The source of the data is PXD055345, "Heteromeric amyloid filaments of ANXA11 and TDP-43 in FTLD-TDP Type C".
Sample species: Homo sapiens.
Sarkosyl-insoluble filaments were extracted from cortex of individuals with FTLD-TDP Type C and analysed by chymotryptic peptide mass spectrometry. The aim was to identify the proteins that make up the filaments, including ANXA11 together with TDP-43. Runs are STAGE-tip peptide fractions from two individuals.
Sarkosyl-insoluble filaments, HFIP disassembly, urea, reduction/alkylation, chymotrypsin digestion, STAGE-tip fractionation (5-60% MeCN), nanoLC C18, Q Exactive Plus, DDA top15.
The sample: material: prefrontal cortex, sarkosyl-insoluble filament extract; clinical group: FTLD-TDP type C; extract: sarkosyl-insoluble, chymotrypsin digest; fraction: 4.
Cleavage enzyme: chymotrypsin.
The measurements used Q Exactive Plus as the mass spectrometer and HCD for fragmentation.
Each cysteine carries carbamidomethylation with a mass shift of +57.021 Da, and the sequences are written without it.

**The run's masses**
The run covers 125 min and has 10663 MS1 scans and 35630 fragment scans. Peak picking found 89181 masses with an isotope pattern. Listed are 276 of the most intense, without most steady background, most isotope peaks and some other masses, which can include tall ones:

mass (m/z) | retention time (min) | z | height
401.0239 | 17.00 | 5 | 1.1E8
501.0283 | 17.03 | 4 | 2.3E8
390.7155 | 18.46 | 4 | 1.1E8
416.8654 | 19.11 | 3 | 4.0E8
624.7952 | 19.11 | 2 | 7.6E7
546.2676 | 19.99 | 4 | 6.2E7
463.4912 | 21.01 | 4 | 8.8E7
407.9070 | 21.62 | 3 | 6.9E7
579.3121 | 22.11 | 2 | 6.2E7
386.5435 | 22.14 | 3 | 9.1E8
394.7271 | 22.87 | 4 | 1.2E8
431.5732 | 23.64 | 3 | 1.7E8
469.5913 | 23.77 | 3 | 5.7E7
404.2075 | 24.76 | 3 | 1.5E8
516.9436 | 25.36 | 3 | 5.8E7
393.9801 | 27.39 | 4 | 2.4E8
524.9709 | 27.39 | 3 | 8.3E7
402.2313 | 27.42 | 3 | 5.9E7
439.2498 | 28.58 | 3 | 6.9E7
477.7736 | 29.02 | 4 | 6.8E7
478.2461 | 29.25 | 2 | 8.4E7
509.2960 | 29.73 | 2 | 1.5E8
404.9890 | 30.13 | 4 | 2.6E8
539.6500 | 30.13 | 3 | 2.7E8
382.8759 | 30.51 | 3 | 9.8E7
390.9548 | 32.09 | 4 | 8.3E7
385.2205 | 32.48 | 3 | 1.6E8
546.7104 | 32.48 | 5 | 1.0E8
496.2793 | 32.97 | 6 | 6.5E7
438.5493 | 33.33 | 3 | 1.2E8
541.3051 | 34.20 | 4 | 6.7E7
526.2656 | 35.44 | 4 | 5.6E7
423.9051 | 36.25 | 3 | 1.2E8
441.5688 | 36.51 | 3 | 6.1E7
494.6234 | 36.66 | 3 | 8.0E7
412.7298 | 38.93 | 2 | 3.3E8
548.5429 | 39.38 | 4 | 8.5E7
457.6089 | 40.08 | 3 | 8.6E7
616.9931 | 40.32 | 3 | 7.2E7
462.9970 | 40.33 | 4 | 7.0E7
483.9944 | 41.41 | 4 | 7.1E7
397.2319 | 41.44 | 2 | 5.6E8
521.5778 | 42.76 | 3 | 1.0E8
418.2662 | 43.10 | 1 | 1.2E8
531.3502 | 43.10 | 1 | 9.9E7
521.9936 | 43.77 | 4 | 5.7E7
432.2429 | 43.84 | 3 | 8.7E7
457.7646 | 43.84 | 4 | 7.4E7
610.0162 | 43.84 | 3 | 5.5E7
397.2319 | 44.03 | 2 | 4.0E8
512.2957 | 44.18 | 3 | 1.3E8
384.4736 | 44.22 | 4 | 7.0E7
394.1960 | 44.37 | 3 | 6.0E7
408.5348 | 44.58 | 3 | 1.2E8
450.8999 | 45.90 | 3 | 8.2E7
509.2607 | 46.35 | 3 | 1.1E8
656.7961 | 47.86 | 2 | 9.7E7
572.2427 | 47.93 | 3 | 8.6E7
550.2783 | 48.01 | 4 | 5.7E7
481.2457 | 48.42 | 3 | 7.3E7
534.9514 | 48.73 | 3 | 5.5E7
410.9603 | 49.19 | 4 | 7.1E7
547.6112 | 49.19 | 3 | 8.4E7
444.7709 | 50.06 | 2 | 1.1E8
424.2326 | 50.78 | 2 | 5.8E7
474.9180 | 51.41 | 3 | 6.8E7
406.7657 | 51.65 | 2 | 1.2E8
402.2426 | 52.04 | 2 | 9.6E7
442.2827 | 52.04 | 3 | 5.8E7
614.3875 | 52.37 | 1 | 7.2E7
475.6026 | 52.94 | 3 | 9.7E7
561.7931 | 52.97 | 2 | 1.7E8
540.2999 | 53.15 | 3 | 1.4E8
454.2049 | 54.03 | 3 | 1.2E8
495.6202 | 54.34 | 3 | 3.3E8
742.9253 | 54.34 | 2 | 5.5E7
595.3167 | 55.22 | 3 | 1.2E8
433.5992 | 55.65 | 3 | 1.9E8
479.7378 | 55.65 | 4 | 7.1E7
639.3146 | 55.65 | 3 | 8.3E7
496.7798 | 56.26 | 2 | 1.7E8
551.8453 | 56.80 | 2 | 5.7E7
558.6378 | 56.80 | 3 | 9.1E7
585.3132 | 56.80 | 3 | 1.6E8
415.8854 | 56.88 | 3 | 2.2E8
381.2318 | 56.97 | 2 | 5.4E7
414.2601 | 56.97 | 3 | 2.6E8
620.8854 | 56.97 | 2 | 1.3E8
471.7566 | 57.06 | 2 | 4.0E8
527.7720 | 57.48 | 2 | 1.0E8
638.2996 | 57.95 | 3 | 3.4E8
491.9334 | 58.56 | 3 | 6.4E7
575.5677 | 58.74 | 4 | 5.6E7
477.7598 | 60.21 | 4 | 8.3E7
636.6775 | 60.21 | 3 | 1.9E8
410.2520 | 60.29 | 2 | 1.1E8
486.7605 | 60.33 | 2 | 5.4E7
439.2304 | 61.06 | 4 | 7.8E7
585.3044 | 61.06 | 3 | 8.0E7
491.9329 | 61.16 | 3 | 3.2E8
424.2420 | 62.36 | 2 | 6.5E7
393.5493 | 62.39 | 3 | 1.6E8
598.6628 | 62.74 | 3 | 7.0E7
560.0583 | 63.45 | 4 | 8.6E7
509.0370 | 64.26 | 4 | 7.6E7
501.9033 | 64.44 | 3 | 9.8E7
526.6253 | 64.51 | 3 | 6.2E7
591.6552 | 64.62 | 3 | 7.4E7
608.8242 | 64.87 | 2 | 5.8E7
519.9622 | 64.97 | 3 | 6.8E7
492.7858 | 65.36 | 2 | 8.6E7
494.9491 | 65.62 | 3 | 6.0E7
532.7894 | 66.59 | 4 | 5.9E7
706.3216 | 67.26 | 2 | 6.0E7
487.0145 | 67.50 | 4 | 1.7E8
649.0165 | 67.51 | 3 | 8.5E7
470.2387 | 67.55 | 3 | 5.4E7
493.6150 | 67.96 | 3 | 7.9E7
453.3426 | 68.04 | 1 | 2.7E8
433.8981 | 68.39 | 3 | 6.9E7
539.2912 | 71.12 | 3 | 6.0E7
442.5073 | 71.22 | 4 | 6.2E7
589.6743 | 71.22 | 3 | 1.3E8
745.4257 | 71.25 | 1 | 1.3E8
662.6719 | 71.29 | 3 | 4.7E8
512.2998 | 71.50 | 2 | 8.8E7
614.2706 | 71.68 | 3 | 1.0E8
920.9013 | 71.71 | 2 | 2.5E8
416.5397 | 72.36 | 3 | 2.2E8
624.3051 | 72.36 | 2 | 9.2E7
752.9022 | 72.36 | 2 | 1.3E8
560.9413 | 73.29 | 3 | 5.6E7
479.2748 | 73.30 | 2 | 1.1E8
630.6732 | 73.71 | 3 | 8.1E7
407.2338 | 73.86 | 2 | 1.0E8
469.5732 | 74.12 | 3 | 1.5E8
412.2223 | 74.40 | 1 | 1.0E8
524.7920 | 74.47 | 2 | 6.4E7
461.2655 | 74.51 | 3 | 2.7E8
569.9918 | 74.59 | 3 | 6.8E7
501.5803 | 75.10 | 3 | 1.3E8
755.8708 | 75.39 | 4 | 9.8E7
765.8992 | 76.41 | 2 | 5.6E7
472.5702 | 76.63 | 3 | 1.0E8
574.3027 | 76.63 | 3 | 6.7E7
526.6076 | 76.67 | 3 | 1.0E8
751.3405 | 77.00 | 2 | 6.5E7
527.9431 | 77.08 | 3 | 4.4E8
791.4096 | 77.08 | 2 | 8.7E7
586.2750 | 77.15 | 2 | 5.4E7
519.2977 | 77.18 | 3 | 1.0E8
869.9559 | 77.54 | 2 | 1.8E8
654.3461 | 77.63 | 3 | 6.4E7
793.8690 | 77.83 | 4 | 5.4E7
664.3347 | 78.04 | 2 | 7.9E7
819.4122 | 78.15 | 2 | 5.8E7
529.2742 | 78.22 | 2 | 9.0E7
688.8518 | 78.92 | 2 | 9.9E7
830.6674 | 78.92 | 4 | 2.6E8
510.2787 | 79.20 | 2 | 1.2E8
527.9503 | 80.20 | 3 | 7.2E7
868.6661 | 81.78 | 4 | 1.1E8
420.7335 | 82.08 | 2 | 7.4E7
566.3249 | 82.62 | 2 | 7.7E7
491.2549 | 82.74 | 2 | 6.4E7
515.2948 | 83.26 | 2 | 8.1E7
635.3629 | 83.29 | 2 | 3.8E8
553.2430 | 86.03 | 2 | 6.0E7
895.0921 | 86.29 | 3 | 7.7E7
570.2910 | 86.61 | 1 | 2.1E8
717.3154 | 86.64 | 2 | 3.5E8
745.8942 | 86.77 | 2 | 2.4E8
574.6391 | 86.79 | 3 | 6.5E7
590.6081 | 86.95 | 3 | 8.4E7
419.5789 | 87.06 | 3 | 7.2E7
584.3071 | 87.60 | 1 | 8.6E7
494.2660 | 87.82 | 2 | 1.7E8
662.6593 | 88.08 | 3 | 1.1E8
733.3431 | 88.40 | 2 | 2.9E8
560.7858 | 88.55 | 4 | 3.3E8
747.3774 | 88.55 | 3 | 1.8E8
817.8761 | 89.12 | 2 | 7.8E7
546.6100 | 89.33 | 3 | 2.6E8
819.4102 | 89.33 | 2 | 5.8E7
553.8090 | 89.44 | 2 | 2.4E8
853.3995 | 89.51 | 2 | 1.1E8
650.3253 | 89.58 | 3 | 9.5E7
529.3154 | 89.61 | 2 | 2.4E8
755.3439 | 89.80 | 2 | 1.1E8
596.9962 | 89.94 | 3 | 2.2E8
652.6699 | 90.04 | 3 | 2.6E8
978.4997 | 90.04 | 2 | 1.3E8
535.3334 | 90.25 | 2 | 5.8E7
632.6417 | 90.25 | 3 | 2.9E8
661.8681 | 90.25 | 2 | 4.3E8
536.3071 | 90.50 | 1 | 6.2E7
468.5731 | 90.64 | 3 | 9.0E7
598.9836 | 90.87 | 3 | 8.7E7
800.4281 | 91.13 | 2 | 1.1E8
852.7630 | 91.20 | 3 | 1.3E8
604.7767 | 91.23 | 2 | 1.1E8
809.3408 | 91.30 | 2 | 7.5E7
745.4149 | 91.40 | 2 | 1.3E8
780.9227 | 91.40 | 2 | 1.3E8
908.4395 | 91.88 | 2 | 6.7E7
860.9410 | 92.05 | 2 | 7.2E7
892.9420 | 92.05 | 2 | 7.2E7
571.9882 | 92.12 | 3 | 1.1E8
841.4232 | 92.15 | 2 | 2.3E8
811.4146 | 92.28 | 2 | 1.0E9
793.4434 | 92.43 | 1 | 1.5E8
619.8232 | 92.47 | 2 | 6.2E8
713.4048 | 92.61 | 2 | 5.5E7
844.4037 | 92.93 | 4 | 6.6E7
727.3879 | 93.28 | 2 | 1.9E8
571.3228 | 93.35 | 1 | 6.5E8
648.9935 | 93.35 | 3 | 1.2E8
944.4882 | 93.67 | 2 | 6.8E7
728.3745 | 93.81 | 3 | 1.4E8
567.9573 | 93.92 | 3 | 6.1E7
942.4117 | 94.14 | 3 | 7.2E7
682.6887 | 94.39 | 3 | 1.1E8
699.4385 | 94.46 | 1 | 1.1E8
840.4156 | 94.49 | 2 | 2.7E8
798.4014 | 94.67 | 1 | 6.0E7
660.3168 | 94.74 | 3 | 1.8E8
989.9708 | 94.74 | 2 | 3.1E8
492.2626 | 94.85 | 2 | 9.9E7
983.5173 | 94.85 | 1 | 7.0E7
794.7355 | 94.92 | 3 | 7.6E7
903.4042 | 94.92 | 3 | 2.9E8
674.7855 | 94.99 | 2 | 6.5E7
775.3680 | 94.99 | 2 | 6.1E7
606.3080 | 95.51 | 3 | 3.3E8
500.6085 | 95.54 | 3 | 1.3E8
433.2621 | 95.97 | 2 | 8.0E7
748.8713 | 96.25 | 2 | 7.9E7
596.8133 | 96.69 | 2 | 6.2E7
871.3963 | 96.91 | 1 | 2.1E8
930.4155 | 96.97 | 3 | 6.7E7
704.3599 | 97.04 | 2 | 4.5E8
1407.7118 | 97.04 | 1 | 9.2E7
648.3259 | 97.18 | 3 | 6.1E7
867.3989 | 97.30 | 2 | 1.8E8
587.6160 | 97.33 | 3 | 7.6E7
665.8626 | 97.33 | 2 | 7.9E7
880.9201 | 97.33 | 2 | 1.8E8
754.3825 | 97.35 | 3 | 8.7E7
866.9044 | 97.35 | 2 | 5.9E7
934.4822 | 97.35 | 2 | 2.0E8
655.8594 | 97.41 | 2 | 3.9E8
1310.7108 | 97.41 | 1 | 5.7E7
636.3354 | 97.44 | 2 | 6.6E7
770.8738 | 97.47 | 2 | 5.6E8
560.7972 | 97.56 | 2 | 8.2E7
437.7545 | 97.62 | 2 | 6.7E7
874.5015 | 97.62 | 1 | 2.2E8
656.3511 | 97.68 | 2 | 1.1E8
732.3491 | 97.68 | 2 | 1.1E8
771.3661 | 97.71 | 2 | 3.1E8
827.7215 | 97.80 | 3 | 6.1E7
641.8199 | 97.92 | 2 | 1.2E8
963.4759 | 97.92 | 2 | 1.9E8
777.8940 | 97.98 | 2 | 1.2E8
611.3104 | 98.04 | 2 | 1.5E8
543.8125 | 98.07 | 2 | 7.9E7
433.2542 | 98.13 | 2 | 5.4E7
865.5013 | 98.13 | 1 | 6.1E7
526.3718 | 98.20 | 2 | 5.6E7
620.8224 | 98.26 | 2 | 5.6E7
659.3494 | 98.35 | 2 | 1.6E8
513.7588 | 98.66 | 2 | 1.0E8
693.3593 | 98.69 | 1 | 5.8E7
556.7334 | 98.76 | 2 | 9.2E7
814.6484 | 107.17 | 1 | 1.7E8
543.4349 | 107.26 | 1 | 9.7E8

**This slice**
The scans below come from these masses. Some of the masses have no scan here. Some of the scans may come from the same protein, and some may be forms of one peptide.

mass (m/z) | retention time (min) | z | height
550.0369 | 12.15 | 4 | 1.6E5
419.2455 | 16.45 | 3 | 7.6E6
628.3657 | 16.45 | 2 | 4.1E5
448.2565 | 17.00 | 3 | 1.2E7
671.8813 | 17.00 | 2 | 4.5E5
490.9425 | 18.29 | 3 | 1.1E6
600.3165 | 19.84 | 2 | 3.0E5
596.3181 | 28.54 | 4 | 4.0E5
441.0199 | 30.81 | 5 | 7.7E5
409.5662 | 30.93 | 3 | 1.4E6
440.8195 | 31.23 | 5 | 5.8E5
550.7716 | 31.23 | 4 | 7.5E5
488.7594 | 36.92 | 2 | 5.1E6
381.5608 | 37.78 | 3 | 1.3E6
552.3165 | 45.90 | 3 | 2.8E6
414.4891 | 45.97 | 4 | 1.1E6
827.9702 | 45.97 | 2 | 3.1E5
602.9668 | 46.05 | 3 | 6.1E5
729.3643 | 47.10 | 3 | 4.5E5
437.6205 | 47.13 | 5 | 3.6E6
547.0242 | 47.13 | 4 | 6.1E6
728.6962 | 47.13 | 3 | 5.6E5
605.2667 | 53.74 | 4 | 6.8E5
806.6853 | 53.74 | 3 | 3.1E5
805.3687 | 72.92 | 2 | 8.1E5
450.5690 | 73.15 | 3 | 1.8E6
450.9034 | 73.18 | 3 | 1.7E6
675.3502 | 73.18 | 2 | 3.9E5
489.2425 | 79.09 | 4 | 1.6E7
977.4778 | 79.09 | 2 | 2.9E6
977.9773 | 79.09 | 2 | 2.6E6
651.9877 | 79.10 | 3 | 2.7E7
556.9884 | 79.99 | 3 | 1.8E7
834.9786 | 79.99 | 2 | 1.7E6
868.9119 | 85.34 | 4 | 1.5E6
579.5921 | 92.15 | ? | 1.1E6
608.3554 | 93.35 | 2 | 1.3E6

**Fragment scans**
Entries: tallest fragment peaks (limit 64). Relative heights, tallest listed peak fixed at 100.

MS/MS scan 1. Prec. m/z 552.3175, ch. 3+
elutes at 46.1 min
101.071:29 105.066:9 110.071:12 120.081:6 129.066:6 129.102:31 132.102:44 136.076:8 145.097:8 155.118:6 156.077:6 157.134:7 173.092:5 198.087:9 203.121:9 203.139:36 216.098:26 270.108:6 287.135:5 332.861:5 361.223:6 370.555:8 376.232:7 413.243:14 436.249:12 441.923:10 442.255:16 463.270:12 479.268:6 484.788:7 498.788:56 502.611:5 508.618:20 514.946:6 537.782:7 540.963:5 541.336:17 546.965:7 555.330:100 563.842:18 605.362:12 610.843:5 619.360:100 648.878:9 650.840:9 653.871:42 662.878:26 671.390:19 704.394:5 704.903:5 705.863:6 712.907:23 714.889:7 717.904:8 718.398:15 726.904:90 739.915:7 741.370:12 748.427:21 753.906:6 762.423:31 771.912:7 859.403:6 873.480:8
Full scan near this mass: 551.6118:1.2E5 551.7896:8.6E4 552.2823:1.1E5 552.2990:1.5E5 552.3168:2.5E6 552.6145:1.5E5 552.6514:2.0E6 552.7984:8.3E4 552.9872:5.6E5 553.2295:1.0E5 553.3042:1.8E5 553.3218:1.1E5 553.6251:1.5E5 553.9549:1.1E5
Ion assignments: y1 +L (132.102), y2 +A (203.139), b8++ (463.270), b9++ +A (498.788), b10++ +L (555.330), b11++ +Q (619.360), b12++ +S (662.878), b13++ +Q (726.904), b14++ +A (762.423), b11-NH3++ (610.843), b12-H2O++ (653.871), b13-H2O++ (717.904), b13-NH3++ (718.398), b14-NH3++ (753.906), QS-H2O internal (198.087), QS internal (216.098), SQA internal (287.135), imm. Q (101.071)
Potential peptides:
- NRRKAAVEALQSQAL [almost certain]
Source protein: Septin-8 (SEPTIN8, Q92599)

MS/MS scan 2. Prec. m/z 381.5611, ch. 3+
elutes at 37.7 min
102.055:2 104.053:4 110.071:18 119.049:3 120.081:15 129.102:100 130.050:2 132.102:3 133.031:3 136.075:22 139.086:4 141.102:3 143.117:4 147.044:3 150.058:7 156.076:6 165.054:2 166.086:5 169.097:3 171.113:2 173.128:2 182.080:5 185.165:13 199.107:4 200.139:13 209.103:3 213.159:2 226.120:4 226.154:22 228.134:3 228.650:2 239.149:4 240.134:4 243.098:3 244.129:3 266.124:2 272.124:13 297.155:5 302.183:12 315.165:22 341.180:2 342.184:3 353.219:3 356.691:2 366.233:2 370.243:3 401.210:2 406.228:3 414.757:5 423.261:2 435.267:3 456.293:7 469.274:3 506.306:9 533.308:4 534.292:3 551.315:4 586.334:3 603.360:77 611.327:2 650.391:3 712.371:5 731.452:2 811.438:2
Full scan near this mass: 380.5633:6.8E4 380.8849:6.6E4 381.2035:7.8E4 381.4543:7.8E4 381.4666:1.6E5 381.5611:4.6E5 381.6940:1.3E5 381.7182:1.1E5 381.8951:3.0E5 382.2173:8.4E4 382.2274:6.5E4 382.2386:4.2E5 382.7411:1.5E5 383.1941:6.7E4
Ion assignments: y1 +F (166.086), y3 +IR (435.267), y4 +A (506.306), y5 +P (603.360), y5++ (302.183), y6 +K (731.452), y6++ (366.233), y7++ +P (414.757), b2 +AK (200.139), b3 +D (315.165), y5-NH3 (586.334), b3-H2O (297.155), KDP internal (341.180), KDPK internal (469.274), imm. F (120.081)
Potential peptides:
- AKDPKPAIRF [almost certain]
Source protein: Nondiscriminating glutamyl-tRNA synthetase EARS2, mitochondrial (EARS2, Q5JPH6)

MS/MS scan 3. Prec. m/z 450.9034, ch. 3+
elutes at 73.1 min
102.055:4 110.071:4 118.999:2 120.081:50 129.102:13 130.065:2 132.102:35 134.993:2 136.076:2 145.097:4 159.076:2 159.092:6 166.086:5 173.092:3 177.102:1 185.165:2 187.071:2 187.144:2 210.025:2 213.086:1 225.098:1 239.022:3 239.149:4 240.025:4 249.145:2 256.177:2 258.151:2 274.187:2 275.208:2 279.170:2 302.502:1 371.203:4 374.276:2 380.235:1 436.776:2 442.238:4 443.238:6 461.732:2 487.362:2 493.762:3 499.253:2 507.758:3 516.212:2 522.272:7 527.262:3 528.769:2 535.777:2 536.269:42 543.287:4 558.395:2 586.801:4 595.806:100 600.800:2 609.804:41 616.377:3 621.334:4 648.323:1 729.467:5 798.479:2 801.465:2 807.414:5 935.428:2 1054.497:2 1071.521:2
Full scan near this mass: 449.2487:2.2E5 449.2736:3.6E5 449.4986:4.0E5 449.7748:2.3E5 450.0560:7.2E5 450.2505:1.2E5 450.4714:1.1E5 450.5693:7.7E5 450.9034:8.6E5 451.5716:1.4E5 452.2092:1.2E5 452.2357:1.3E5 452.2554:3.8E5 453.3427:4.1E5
Ion assignments: y1 +L (132.102), y2 +F (279.170), y5 +REG (621.334), y6 +W (807.414), b2 +VR (256.177), b3 +D (371.203), b4 +A (442.238), b5 +T (543.287), b7++ +WR (443.238), b8++ +E (507.758), b9++ +G (536.269), b10++ +F (609.804), b2-NH3 (239.149), b2-NH3++ (120.081), b3-H2O++ (177.102), b9-NH3 (1054.497), b9-H2O++ (527.262), b10-H2O++ (600.800), AT-CO internal (145.097), DA-CO internal (159.076), AT internal (173.092), DA internal (187.071), imm. E (102.055), imm. W (159.092)
Potential peptides:
- VRDATWREGFL as its M+1 isotope [almost certain]
Source protein: Septin-8 (SEPTIN8, Q92599)

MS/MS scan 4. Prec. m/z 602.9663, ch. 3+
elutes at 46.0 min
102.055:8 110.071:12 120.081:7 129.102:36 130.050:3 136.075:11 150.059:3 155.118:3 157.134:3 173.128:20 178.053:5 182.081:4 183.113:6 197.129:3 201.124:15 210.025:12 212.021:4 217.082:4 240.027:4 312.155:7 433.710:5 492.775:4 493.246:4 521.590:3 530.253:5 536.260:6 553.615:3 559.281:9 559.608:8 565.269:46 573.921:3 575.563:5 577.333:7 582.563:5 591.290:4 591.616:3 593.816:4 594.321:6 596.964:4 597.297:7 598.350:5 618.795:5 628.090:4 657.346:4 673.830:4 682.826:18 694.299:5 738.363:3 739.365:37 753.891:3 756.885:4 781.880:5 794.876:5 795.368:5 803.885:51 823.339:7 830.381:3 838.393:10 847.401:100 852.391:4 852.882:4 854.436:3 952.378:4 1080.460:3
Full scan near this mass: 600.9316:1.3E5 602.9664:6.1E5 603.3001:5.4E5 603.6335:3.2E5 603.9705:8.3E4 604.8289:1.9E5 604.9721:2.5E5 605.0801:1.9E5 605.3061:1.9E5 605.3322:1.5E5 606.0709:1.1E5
Ion assignments: y1 +M (150.059), y4 +MRQ (565.269), y5 +E (694.299), y6 +E (823.339), y7 +E (952.378), y9++ +RK (618.795), y10++ +Q (682.826), y11++ +L (739.365), y11+++ (493.246), y12++ +E (803.885), y12+++ (536.260), y13++ +S (847.401), b2 +LS (201.124), b8++ (492.775), y10-H2O++ (673.830), y12-H2O++ (794.876), y12-NH3++ (795.368), y13-H2O++ (838.393), b2-H2O (183.113), b3-H2O (312.155), b12-NH3++ (756.885), a2 (173.128), parent-H2O+++ (596.964), parent-NH3+++ (597.297), SE internal (217.082), imm. E (102.055)
Potential peptides:
- LSELQRKEEEMRQM [almost certain]
Source protein: Septin-8 (SEPTIN8, Q92599)

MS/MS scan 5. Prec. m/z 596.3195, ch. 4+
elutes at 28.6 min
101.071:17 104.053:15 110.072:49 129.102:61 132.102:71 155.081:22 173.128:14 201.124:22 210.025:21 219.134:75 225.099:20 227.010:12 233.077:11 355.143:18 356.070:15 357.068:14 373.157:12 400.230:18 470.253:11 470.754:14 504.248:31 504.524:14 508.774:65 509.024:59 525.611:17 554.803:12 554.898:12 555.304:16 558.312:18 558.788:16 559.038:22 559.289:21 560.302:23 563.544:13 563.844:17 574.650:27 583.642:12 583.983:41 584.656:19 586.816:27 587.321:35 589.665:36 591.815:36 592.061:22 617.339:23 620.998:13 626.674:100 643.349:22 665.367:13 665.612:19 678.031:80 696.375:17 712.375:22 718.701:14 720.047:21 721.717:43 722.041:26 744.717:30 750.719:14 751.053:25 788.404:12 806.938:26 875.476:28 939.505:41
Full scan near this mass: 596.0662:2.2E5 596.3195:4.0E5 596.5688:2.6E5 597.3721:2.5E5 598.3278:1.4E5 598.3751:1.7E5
Ion assignments: y1 +L (132.102), y2 +S (219.134), y5 +PGM (504.248), b3 +RKD (400.230), b5 +KD (643.349), b15++ (875.476), b15+++ (583.983), b16++ +Q (939.505), b16+++ (626.674), b18+++ +PG (678.031), b19+++ +M (721.717), b20+++ +S (750.719), y2-H2O (201.124), parent-NH3++++ (591.815), PG internal (155.081), PGMS internal (373.157), imm. Q (101.071), imm. M (104.053), imm. H (110.072), parent-NH3++++ 13C (592.061), b20+++ 13C (751.053)
Potential peptides:
- RKDKDKKNRSDIGAHQPGMSL as its M+1 isotope [highly likely]
Source protein: Septin-8 (SEPTIN8, Q92599)

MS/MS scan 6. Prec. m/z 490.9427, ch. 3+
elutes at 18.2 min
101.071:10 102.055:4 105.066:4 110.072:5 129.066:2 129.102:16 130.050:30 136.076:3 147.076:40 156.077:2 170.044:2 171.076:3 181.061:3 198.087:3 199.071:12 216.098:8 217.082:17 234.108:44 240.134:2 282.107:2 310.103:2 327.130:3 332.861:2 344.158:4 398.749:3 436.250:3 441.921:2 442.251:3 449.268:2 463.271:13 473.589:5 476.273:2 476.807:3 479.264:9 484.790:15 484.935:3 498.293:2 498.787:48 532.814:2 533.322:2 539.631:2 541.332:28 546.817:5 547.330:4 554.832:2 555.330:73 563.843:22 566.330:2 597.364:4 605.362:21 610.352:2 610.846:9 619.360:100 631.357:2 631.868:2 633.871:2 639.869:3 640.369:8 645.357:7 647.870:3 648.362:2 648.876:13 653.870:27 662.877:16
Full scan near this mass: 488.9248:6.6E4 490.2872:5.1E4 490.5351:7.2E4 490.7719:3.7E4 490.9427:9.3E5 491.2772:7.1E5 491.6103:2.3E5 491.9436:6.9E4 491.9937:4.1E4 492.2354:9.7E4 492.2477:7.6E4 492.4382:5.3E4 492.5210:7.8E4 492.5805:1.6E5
Relative to scan 1, this peptide measures about 184.12 Da lighter. Shared peaks include scan 1's b8++, b9++, b10++, b11++ and b12++.
Ion assignments: y1 +Q (147.076), y2 +S (234.108), b7++ (398.749), b8++ +E (463.271), b9++ +A (498.787), b10++ +L (555.330), b11++ +Q (619.360), b12++ +S (662.877), y1-H2O (129.066), y1-NH3 (130.050), y2-H2O (216.098), y2-NH3 (217.082), y3-H2O (344.158), b10-NH3++ (546.817), b11-H2O++ (610.352), b11-NH3++ (610.846), b12-H2O++ (653.870), parent-H2O+++ (484.935), imm. Q (101.071), imm. E (102.055)
Potential peptides:
- NRRKAAVEALQSQ [almost certain]
Source protein: Septin-8 (SEPTIN8, Q92599)

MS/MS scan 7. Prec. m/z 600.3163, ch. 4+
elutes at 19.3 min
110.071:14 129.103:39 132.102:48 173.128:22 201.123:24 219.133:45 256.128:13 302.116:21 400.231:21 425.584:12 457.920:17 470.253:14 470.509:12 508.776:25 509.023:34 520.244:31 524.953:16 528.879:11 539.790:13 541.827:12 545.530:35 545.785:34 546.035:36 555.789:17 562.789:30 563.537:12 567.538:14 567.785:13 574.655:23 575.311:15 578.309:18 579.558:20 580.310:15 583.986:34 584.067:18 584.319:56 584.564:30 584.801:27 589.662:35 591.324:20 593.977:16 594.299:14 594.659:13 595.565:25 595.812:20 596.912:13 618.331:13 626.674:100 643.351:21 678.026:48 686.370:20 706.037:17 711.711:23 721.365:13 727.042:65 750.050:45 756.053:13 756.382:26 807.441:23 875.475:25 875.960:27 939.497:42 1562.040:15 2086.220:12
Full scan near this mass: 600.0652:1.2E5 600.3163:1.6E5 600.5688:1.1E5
Ion assignments: y1 +L (132.102), y2 +S (219.133), y5 +PGM[Oxidation] (520.244), b3 +RKD (400.231), b5 +KD (643.351), b11++ (686.370), b11+++ (457.920), b15++ (875.475), b15+++ (583.986), b16++ +Q (939.497), b16+++ (626.674), b18+++ +PG (678.026), b19+++ +M[Oxidation] (727.042), b20+++ +S (756.053), y2-H2O (201.123), y7-CH4SO (721.365), parent-CH4SO++++ (584.067), parent-H2O++++ (595.565), parent-NH3++++ (595.812), PGM[Oxidation] internal (302.116), imm. H (110.071), parent-CH4SO++++ 13C (584.319), parent-CH4SO++++ 13C2 (584.564), b20+++ 13C (756.382)
Potential peptides:
- RKDKDKKNRSDIGAHQPGM[Oxidation]SL as its M+1 isotope [more likely than not]
- RKDKDKKNRSDIGAHQP[Oxidation]GMSL as its M+1 isotope [less likely]
Source protein: Septin-8 (SEPTIN8, Q92599)

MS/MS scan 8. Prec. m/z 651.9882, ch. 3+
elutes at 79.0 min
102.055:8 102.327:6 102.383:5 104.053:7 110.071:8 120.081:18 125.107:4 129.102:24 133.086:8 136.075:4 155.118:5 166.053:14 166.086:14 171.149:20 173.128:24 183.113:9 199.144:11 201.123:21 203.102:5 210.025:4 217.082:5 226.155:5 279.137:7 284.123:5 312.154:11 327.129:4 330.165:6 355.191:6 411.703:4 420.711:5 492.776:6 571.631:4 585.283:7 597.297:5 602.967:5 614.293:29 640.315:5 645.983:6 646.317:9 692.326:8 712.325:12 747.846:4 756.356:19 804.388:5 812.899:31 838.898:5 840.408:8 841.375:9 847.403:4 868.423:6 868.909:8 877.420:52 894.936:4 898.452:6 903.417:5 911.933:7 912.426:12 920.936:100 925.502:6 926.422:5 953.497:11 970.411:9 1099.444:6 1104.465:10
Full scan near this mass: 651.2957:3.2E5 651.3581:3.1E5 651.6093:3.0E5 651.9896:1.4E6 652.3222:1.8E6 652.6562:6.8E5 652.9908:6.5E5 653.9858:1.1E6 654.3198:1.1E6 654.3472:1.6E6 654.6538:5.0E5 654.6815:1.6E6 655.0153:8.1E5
Against scan 4, the neutral mass is about 147.07 Da heavier. Recurring here: scan 4's b2 and b8++. Moved by the same mass, divided by the ion's charge: that scan's y4 to 712.325 (y5 here), y5 to 841.375 (y6 here), y6 to 970.411 (y7 here), y7 to 1099.444 (y8 here), y9++ to 692.326 (y10++ here).
Ion assignments: y1 +F (166.086), y5 (712.325), y6 +E (841.375), y7 +E (970.411), y8 +E (1099.444), y10++ +RK (692.326), y11++ +Q (756.356), y12++ +L (812.899), y13++ +E (877.420), y13+++ (585.283), y14++ +S (920.936), y14+++ (614.293), b2 +LS (201.123), b3 +E (330.165), b8++ (492.776), b14++ (894.936), y11-NH3++ (747.846), y12-NH3++ (804.388), y13-NH3++ (868.909), y14-H2O++ (911.933), y14-NH3++ (912.426), b2-H2O (183.113), b3-H2O (312.154), a2 (173.128), parent-H2O+++ (645.983), parent-NH3+++ (646.317), SE internal (217.082), imm. E (102.055), imm. M (104.053), imm. F (120.081)
Potential peptides:
- LSELQRKEEEMRQMF [almost certain]
Source protein: Septin-8 (SEPTIN8, Q92599)

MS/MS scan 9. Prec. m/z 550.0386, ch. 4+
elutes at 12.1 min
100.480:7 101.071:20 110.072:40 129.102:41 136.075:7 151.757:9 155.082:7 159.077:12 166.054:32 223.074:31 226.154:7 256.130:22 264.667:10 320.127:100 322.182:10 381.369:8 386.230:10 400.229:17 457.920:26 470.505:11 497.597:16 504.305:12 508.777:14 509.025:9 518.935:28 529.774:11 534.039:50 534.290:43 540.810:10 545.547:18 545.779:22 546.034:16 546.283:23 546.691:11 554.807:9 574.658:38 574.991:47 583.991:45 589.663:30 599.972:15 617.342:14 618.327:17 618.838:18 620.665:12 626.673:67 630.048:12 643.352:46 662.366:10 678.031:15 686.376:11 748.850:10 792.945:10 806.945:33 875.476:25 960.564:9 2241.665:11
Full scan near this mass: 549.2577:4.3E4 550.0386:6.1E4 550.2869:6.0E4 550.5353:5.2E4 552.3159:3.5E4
Ion assignments: y1 +M[Oxidation] (166.054), y2 +G (223.074), y3 +P (320.127), y14+++ (518.935), y16+++ +KD (599.972), b3 +RKD (400.229), b4++ +K (264.667), b5 +D (643.352), b5++ (322.182), b6++ +K (386.230), b11++ (686.376), b11+++ (457.920), b14++ +IGA (806.945), b15++ +H (875.476), b15+++ (583.991), b16+++ +Q (626.673), b18+++ +PG (678.031), y2-CH4SO (159.077), y3-CH4SO (256.130), parent-CH4SO++++ (534.039), parent-NH3++++ (545.779), PG internal (155.082), imm. Q (101.071), imm. H (110.072), parent-CH4SO++++ 13C (534.290), parent-NH3++++ 13C (546.034), parent-NH3++++ 13C2 (546.283)
Potential peptides:
- RKDKDKKNRSDIGAHQPGM[Oxidation] [almost certain]
Source protein: Septin-8 (SEPTIN8, Q92599)

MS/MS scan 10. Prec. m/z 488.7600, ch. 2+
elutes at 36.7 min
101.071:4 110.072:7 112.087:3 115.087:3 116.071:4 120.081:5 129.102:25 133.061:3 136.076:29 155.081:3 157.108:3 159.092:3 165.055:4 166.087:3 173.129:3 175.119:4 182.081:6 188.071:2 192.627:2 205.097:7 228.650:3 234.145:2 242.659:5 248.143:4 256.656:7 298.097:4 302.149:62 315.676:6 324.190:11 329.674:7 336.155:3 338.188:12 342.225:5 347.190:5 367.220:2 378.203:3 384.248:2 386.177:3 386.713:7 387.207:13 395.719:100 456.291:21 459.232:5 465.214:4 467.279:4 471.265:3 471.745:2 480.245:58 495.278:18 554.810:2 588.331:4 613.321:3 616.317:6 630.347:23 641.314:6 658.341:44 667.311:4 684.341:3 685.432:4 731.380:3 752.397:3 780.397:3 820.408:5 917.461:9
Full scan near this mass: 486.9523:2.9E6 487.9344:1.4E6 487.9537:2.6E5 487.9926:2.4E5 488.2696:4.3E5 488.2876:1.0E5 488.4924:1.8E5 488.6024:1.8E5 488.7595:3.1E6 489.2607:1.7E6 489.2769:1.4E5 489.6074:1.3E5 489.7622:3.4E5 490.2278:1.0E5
Ion assignments: y1 +W (205.097), y2 +P (302.149), y3 +Y (465.214), y6 +ARQ (820.408), b3 +RAR (384.248), b4++ +Q (256.656), b5++ +Y (338.188), b6++ +P (386.713), b3-NH3 (367.220), b4-NH3 (495.278), b4-NH3++ (248.143), b5-NH3 (658.341), b5-NH3++ (329.674), b6-NH3++ (378.203), parent-NH3++ (480.245), imm. Q (101.071), imm. R-NH3 (112.087), imm. Y (136.076), imm. W (159.092)
Potential peptides:
- RARQYPW [almost certain]
Source protein: Septin-8 (SEPTIN8, Q92599) (or a close relative)

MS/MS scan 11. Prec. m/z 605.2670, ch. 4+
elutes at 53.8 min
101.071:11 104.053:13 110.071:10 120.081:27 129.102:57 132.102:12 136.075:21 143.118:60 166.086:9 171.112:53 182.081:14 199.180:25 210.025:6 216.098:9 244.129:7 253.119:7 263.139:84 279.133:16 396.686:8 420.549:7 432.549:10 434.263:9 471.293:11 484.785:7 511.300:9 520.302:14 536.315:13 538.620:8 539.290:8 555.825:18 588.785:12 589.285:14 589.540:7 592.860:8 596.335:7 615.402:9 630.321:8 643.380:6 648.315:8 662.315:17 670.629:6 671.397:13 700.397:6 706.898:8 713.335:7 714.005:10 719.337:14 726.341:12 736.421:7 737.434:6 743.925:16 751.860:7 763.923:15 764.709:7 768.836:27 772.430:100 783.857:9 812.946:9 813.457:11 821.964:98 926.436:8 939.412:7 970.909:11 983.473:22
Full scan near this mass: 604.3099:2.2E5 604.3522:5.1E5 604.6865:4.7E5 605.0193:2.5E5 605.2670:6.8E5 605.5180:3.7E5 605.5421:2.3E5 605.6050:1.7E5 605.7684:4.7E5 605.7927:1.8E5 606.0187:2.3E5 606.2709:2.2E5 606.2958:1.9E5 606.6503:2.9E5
Ion assignments: y1 +F (166.086), y2 +P (263.139), b9++ (588.785), b10++ +F (662.315), b11++ +Q (726.341), b12++ +D (783.857), b16++ (970.909), imm. Q (101.071), imm. M (104.053), imm. F (120.081), b9++ 13C (589.285)
Potential peptides:
- RRCKLEEM[Oxidation]GFQDSDGDSQPF [highly likely]
Source protein: Septin-8 (SEPTIN8, Q92599)

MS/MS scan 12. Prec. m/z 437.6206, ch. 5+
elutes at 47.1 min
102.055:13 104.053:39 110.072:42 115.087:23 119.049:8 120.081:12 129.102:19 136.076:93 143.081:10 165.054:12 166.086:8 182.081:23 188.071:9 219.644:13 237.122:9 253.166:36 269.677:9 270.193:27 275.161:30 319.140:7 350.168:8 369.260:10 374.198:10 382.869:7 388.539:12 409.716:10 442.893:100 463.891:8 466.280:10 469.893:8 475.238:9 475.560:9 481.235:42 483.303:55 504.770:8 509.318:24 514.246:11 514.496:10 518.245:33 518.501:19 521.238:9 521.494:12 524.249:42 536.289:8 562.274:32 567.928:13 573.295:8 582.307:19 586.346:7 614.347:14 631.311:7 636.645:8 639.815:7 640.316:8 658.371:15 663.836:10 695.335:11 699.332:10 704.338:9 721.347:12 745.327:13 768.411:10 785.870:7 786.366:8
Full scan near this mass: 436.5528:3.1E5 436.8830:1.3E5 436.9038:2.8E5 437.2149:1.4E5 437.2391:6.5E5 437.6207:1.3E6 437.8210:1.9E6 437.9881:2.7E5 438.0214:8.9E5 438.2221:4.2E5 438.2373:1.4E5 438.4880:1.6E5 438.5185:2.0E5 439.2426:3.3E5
Ion assignments: y1 +Y (182.081), y2 +H (319.140), y3 +R (475.238), y4 +S (562.274), y5 +H (699.332), y5++ (350.168), y10++ (663.836), y10+++ (442.893), y11++ +D (721.347), y11+++ (481.235), y12++ +E (785.870), y12+++ (524.249), y13+++ +M (567.928), b2 +IR (270.193), b3 +V (369.260), b4 +N (483.303), b5 +M (614.347), b2-NH3 (253.166), b4-NH3 (466.280), a5 (586.346), imm. E (102.055), imm. M (104.053), imm. H (110.072), imm. Y (136.076), y12++ 13C (786.366)
Potential peptides:
- IRVNMEDLREQTHSRHY [almost certain]
Source protein: Septin-8 (SEPTIN8, Q92599)

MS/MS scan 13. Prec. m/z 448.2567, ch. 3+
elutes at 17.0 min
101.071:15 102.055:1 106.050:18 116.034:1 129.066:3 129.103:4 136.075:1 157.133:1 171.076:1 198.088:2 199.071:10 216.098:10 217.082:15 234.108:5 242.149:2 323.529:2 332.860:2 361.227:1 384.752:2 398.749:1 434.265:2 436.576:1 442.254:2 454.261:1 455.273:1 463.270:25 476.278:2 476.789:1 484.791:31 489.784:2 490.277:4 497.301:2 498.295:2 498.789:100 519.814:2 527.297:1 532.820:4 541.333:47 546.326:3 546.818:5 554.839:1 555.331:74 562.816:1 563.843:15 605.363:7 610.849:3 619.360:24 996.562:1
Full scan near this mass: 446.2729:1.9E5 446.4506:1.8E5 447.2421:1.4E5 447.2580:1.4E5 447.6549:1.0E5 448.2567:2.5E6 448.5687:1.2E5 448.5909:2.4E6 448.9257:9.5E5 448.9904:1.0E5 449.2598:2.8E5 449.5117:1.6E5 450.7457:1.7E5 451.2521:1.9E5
Compared with scan 6, this peptide measures about 128.06 Da lighter. Shared peaks include that scan's b7++, b8++, b9++, b10++ and b11++. Moved by the same mass: that scan's y2 to 106.050 (y1 here).
Ion assignments: y1 +S (106.050), y2 +Q (234.108), b7++ (398.749), b8++ +E (463.270), b9 +A (996.562), b9++ (498.789), b10++ +L (555.331), b11++ +Q (619.360), y2-H2O (216.098), y2-NH3 (217.082), b8-H2O++ (454.261), b9-H2O++ (489.784), b9-NH3++ (490.277), b10-H2O++ (546.326), b10-NH3++ (546.818), b11-NH3++ (610.849), parent-H2O+++ (442.254), LQ internal (242.149), imm. Q (101.071), imm. E (102.055)
Potential peptides:
- NRRKAAVEALQS [highly likely]
Source protein: Septin-8 (SEPTIN8, Q92599)

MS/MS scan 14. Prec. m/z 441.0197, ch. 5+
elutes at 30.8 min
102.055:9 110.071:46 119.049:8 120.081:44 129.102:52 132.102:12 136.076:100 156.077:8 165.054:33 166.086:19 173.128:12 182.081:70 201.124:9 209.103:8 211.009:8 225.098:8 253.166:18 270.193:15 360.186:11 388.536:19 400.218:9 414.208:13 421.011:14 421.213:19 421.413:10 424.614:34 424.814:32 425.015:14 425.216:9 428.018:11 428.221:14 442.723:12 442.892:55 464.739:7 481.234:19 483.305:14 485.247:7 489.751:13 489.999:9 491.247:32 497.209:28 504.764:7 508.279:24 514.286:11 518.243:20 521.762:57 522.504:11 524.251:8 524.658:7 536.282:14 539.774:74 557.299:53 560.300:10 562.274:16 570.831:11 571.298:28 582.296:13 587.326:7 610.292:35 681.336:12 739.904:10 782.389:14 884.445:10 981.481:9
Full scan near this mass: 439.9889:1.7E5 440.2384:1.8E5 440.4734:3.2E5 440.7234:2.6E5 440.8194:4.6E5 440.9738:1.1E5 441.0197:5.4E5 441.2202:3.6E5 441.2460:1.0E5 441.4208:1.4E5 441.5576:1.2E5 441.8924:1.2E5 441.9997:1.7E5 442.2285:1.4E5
Ion assignments: y1 +Y (182.081), y4 +SRH (562.274), y10+++ (442.892), y11+++ +D (481.234), y12+++ +E (524.251), b2 +IR (270.193), b4 +VN (483.305), b2-NH3 (253.166), b8-H2O++ (485.247), parent-CH4SO^5 (428.018), REQ internal (414.208), imm. E (102.055), imm. H (110.071), imm. Y (136.076), parent-CH4SO^5 13C (428.221)
Potential peptides:
- IRVNM[Oxidation]EDLREQTHSRHY as its M+1 isotope [highly likely]
Source protein: Septin-8 (SEPTIN8, Q92599)

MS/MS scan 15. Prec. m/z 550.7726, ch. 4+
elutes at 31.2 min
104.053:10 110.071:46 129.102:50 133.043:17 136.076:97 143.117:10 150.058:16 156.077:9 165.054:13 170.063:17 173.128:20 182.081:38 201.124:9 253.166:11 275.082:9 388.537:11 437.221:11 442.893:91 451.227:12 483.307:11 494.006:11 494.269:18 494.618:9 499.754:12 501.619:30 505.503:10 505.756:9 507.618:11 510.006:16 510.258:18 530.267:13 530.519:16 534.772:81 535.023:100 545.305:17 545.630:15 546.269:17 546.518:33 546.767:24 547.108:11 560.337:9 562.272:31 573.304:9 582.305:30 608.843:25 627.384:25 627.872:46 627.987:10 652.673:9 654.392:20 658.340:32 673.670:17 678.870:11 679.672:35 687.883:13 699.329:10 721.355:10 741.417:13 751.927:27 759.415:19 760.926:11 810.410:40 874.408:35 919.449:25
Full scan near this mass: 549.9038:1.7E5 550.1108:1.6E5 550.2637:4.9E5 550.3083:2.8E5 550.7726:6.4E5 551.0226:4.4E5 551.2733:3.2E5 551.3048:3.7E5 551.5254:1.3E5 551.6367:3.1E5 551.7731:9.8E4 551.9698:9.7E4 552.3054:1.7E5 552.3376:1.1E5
Compared with scan 12, the neutral mass is about 15.99 Da heavier. The peaks in common include that scan's b4, y1, y4, y5, y10+++ and y11++.
Ion assignments: y1 +Y (182.081), y4 +SRH (562.272), y5 +H (699.329), y10+++ (442.893), y11++ +D (721.355), b4 (483.307), b7 +M[Oxidation]ED (874.408), b15+++ (627.987), b16+++ +H (673.670), b2-NH3 (253.166), b7-CH4SO (810.410), parent-CH4SO++++ (534.772), parent-H2O++++ (546.269), parent-NH3++++ (546.518), imm. M (104.053), imm. H (110.071), imm. Y (136.076), parent-CH4SO++++ 13C (535.023), parent-NH3++++ 13C (546.767)
Potential peptides:
- IRVNM[Oxidation]EDLREQTHSRHY [highly likely]
Source protein: Septin-8 (SEPTIN8, Q92599)

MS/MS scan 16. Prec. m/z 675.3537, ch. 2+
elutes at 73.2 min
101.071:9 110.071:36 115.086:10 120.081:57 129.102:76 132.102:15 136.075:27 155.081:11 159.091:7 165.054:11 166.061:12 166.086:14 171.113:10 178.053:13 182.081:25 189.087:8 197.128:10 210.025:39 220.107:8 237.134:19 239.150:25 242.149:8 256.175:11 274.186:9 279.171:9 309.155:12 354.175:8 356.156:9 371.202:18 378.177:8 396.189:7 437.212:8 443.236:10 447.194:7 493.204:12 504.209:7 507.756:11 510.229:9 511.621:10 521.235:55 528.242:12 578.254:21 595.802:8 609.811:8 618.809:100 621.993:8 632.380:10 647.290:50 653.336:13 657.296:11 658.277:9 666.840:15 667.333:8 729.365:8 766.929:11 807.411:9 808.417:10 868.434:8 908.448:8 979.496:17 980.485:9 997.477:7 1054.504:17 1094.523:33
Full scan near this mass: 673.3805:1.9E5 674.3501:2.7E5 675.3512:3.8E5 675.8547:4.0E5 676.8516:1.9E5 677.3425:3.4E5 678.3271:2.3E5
Ion assignments: y1 +L (132.102), y2 +F (279.171), y6 (807.411), y8 +AT (979.496), y9 +D (1094.523), b2 +VR (256.175), b3 +D (371.202), b6 +ATW (729.365), b7++ +R (443.236), b8++ +E (507.756), b2-NH3 (239.150), b3-NH3 (354.175), b7-NH3 (868.434), b8-NH3 (997.477), b9-NH3 (1054.504), parent-NH3++ (666.840), imm. F (120.081), imm. W (159.091)
Potential peptides:
- VRDATWREGFL [almost certain]
Source protein: Septin-8 (SEPTIN8, Q92599)

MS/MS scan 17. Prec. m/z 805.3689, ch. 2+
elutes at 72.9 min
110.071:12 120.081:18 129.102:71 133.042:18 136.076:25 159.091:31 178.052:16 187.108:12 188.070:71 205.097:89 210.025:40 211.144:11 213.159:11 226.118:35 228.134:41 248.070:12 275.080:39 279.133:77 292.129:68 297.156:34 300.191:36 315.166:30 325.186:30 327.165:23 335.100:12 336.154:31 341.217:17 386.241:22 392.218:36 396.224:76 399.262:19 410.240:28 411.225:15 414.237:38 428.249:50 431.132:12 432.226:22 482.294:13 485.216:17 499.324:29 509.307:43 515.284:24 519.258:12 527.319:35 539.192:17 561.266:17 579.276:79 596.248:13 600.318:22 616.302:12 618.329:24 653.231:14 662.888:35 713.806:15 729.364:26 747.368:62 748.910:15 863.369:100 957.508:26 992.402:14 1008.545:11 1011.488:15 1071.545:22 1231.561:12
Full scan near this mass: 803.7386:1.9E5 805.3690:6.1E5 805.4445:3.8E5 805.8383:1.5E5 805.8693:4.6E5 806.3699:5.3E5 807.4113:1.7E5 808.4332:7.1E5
Ion assignments: y1 +W (205.097), y2 +S (292.129), y4 +CS (539.192), y5 +N (653.231), y7 +PL (863.369), y8 +E (992.402), b4 (432.226), b5 +S (519.258), b6 +V (618.329), b7 +E (747.368), b9 +PL (957.508), b10 +N (1071.545), b11 +C (1231.561), b11++ (616.302), b6-H2O (600.318), b7-H2O (729.364), PLN internal (325.186), CSS internal (335.100), KASV internal (386.241), PLNC internal (485.216), imm. C(cam) (133.042), imm. W (159.091)
Potential peptides:
- MTKASVEPLNCSSW [almost certain]
Source protein: Septin-8 (SEPTIN8, Q92599)

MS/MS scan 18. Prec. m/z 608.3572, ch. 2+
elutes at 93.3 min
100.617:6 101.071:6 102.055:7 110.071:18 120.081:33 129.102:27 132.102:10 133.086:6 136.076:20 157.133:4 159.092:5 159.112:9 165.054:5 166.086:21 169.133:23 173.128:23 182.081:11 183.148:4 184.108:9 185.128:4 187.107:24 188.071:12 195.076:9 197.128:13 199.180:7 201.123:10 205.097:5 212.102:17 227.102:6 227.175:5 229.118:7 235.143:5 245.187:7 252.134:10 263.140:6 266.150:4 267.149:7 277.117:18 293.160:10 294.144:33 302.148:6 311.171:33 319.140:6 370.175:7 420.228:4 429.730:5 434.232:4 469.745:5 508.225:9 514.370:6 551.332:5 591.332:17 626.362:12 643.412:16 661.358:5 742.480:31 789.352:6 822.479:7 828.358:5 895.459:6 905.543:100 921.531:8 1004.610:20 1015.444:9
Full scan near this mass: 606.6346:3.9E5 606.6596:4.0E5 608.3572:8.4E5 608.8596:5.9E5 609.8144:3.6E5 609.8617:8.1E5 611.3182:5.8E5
Ion assignments: y1 +L (132.102), y2 +L (245.187), y4 +RI (514.370), y5 +E (643.412), y6 +V (742.480), y7 +Y (905.543), y8 +V (1004.610), y9++ +P (551.332), b2 +NP (212.102), b3 +V (311.171), b7++ (429.730), y2-H2O (227.175), b2-NH3 (195.076), b3-H2O (293.160), b3-NH3 (294.144), a2 (184.108), PV-CO internal (169.133), PV internal (197.128), VE-CO internal (201.123), VE internal (229.118), VY-CO internal (235.143), VY internal (263.140), imm. E (102.055), imm. Y (136.076)
Potential peptides:
- NPVYVERILL [almost certain]
Source protein: Nondiscriminating glutamyl-tRNA synthetase EARS2, mitochondrial (EARS2, Q5JPH6)

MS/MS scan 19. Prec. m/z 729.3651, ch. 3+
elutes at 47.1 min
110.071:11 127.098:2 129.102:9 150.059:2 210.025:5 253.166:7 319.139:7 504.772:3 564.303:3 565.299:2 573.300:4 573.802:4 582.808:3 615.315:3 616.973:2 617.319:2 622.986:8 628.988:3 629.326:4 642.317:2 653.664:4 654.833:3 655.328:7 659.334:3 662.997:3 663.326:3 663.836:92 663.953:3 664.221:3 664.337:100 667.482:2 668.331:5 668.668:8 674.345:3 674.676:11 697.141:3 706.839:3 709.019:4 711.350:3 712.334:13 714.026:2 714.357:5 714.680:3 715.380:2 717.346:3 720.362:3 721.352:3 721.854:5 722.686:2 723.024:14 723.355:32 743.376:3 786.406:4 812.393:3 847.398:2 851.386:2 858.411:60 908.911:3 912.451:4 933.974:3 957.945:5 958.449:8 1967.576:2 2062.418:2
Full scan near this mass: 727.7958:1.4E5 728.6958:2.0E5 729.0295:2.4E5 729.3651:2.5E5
Ion assignments: y2 +HY (319.139), y10++ (663.836), y11++ +D (721.352), y13++ +ME (851.386), y15++ +VN (957.945), b6 (743.376), b7 +D (858.411), b9++ +LR (564.303), y10-H2O++ (654.833), y10-NH3++ (655.328), y11-H2O++ (712.334), b2-NH3 (253.166), parent-H2O+++ (722.686), parent-NH3+++ (723.024), imm. H (110.071), y10++ 13C (664.337), y11++ 13C (721.854), parent-NH3+++ 13C (723.355), y15++ 13C (958.449)
Potential peptides:
- IRVNMEDLREQTHSRHY as its M+2 isotope [highly likely]
Source protein: Septin-8 (SEPTIN8, Q92599)

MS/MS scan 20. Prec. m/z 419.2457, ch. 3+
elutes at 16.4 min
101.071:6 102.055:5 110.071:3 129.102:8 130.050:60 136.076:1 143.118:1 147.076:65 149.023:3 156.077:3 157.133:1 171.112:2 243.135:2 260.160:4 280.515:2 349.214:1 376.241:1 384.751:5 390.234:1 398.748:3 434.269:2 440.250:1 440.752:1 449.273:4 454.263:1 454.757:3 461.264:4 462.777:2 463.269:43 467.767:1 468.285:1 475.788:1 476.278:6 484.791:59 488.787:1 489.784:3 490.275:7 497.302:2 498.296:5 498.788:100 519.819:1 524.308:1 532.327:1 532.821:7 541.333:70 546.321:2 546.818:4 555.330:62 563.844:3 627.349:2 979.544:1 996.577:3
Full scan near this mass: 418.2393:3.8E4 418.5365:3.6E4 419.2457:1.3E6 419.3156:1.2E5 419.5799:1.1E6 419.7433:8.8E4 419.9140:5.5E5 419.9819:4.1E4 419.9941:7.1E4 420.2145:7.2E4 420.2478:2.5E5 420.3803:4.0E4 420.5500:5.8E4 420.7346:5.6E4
Against scan 13, the neutral mass is about 87.03 Da lighter. Recurring here: scan 13's b7++, b8++, b9, b9++ and b10++. Moved by the same mass: that scan's y2 to 147.076 (y1 here).
Ion assignments: y1 +Q (147.076), y2 +L (260.160), b6++ (349.214), b7++ +V (398.748), b8++ +E (463.269), b9 +A (996.577), b9++ (498.788), b10++ +L (555.330), y1-NH3 (130.050), y2-NH3 (243.135), b7-NH3++ (390.234), b8-H2O++ (454.263), b8-NH3++ (454.757), b9-NH3 (979.544), b9-H2O++ (489.784), b9-NH3++ (490.275), b10-H2O++ (546.321), b10-NH3++ (546.818), AV-CO internal (143.118), AV internal (171.112), imm. Q (101.071), imm. E (102.055)
Potential peptides:
- NRRKAAVEALQ [almost certain]
Source protein: Septin-8 (SEPTIN8, Q92599)

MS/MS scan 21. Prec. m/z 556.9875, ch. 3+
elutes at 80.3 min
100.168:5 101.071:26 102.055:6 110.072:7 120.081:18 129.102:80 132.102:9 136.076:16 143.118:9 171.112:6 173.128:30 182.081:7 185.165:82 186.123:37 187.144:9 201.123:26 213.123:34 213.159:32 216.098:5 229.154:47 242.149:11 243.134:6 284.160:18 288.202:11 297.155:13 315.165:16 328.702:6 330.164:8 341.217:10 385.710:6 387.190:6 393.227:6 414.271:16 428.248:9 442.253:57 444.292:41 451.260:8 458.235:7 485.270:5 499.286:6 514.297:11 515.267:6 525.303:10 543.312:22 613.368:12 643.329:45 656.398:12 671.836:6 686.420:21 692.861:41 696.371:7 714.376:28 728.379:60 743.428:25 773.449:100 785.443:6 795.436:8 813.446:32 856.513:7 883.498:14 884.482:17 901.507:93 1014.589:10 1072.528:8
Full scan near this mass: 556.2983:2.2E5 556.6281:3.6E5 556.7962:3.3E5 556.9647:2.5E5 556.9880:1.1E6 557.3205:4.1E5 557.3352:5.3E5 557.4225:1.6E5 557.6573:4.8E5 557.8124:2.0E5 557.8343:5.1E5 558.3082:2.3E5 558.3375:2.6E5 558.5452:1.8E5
Ion assignments: y1 +L (132.102), y2 +P (229.154), y4 +GK (414.271), y5 +E (543.312), y6 +L (656.398), y6++ (328.702), y7 +S (743.428), y8 +I (856.513), b5 (499.286), b8 +GSA (714.376), b9 +V (813.446), y5-H2O (525.303), b4-NH3++ (213.123), b8-H2O (696.371), b9-H2O (795.436), GSA internal (216.098), EGK-H2O internal (297.155), EGK internal (315.165), SLE internal (330.164), EKLG internal (428.248), imm. E (102.055)
Potential peptides:
- AEKLGGSAVISLEGKPL [almost certain]
Source protein: Cofilin-1 (CFL1, P23528)

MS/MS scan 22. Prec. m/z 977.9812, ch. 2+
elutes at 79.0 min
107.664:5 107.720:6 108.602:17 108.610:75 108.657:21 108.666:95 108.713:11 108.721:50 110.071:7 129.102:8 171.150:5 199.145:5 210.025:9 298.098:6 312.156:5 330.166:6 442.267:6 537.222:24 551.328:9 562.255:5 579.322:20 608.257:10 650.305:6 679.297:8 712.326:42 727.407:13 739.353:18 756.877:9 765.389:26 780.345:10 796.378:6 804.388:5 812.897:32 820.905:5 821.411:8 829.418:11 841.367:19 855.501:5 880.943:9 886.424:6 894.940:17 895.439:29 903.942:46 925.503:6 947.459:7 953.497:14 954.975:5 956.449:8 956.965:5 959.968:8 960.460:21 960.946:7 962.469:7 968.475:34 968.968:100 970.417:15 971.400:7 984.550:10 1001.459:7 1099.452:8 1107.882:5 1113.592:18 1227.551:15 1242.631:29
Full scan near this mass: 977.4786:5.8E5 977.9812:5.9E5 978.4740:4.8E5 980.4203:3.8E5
Ion assignments: y5 (712.326), y6 +E (841.367), y7 +E (970.417), y8 +E (1099.452), y9 +K (1227.551), y12++ +LQR (812.897), b3 +LSE (330.166), b6 +LQR (727.407), b7 +K (855.501), b8 +E (984.550), b9 +E (1113.592), b10 +E (1242.631), b12++ +MR (765.389), b13++ +Q (829.418), b14++ +M (894.940), y12-NH3++ (804.388), b3-H2O (312.156), b12-NH3++ (756.877), b13-NH3++ (820.905), b14-NH3++ (886.424), parent-H2O++ (968.475), parent-NH3++ (968.968), b13-NH3++ 13C (821.411), b14++ 13C (895.439)
Potential peptides:
- LSELQRKEEEMRQMF as its M+1 isotope [almost certain]
Source protein: Septin-8 (SEPTIN8, Q92599)

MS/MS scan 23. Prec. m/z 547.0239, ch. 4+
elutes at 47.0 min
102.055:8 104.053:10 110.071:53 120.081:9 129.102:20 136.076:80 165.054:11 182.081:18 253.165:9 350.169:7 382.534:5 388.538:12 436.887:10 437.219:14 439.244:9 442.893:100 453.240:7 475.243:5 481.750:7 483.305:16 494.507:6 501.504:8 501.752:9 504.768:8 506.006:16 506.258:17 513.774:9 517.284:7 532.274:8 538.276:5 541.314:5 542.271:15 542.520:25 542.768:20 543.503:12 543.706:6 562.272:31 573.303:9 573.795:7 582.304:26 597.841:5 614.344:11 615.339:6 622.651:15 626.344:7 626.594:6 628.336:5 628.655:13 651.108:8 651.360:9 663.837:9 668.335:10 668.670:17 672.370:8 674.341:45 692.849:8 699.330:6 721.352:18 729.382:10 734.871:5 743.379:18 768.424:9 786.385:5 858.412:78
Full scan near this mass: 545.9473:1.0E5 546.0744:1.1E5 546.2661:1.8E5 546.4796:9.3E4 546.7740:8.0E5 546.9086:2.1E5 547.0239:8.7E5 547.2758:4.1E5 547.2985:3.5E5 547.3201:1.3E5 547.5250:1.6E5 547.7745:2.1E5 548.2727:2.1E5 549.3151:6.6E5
Ion assignments: y1 +Y (182.081), y3 +RH (475.243), y4 +S (562.272), y5 +H (699.330), y5++ (350.169), y10++ (663.837), y10+++ (442.893), y11++ +D (721.352), b4 (483.305), b5 +M (614.344), b6 +E (743.379), b7 +D (858.412), b11++ (692.849), b15+++ (622.651), b16+++ +H (668.335), b2-NH3 (253.165), b12-NH3++ (734.871), parent-H2O++++ (542.271), parent-NH3++++ (542.520), imm. E (102.055), imm. M (104.053), imm. H (110.071), imm. Y (136.076), parent-NH3++++ 13C (542.768), b16+++ 13C (668.670)
Potential peptides:
- IRVNMEDLREQTHSRHY as its M+1 isotope [almost certain]
Source protein: Septin-8 (SEPTIN8, Q92599)

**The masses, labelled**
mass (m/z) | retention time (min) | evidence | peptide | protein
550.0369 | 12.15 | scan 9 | RKDKDKKNRSDIGAHQPGM[Oxidation] | SEPTIN8
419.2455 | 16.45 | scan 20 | NRRKAAVEALQ | SEPTIN8
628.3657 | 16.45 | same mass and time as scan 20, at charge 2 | NRRKAAVEALQ | SEPTIN8
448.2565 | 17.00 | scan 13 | NRRKAAVEALQS | SEPTIN8
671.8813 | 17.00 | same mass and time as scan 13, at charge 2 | NRRKAAVEALQS | SEPTIN8
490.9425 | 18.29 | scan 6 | NRRKAAVEALQSQ | SEPTIN8
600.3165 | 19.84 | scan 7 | RKDKDKKNRSDIGAHQPGM[Oxidation]SL as its M+1 isotope (site uncertain) | SEPTIN8
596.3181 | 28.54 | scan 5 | RKDKDKKNRSDIGAHQPGMSL as its M+1 isotope | SEPTIN8
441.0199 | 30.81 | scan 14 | IRVNM[Oxidation]EDLREQTHSRHY as its M+1 isotope | SEPTIN8
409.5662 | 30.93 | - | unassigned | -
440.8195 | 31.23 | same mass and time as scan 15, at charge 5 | IRVNM[Oxidation]EDLREQTHSRHY | SEPTIN8
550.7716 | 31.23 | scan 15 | IRVNM[Oxidation]EDLREQTHSRHY | SEPTIN8
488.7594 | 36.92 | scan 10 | RARQYPW | SEPTIN8 (or a close relative)
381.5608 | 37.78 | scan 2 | AKDPKPAIRF | EARS2
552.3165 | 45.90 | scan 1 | NRRKAAVEALQSQAL | SEPTIN8
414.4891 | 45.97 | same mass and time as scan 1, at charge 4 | NRRKAAVEALQSQAL | SEPTIN8
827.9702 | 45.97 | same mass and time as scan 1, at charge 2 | NRRKAAVEALQSQAL | SEPTIN8
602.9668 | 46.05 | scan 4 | LSELQRKEEEMRQM | SEPTIN8
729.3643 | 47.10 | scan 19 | IRVNMEDLREQTHSRHY as its M+2 isotope | SEPTIN8
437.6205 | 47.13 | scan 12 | IRVNMEDLREQTHSRHY | SEPTIN8
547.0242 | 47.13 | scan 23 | IRVNMEDLREQTHSRHY as its M+1 isotope | SEPTIN8
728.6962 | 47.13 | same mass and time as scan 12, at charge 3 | IRVNMEDLREQTHSRHY | SEPTIN8
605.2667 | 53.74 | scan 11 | RRCKLEEM[Oxidation]GFQDSDGDSQPF | SEPTIN8
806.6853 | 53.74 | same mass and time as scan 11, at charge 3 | RRCKLEEM[Oxidation]GFQDSDGDSQPF | SEPTIN8
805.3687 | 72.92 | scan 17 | MTKASVEPLNCSSW | SEPTIN8
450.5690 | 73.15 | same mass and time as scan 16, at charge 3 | VRDATWREGFL | SEPTIN8
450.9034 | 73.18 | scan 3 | VRDATWREGFL as its M+1 isotope | SEPTIN8
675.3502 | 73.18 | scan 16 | VRDATWREGFL | SEPTIN8
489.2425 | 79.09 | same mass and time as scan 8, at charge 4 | LSELQRKEEEMRQMF | SEPTIN8
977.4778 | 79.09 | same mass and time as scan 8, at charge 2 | LSELQRKEEEMRQMF | SEPTIN8
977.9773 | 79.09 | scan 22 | LSELQRKEEEMRQMF as its M+1 isotope | SEPTIN8
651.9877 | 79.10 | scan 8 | LSELQRKEEEMRQMF | SEPTIN8
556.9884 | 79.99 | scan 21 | AEKLGGSAVISLEGKPL | CFL1
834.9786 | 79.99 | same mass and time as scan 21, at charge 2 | AEKLGGSAVISLEGKPL | CFL1
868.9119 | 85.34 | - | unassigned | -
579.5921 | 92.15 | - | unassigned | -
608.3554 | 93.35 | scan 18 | NPVYVERILL | EARS2

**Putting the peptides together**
- Scans 1, 3, 4, 5, 6, 7, 8, 9, 10, 11, 12, 13, 14, 15, 16, 17, 19, 20, 22 and 23: 13 peptides of Septin-8 (SEPTIN8, Q92599). These scans cover residues 254-260, 281-297, 301-320, 334-348, 399-413, 422-442, 449-462 and 473-483 of its 483 residues. 1 of the peptides could also come from a close relative.
- Scans 2 and 18: 2 peptides of Nondiscriminating glutamyl-tRNA synthetase EARS2, mitochondrial (EARS2, Q5JPH6). These scans cover residues 180-189 and 395-404 of its 523 residues.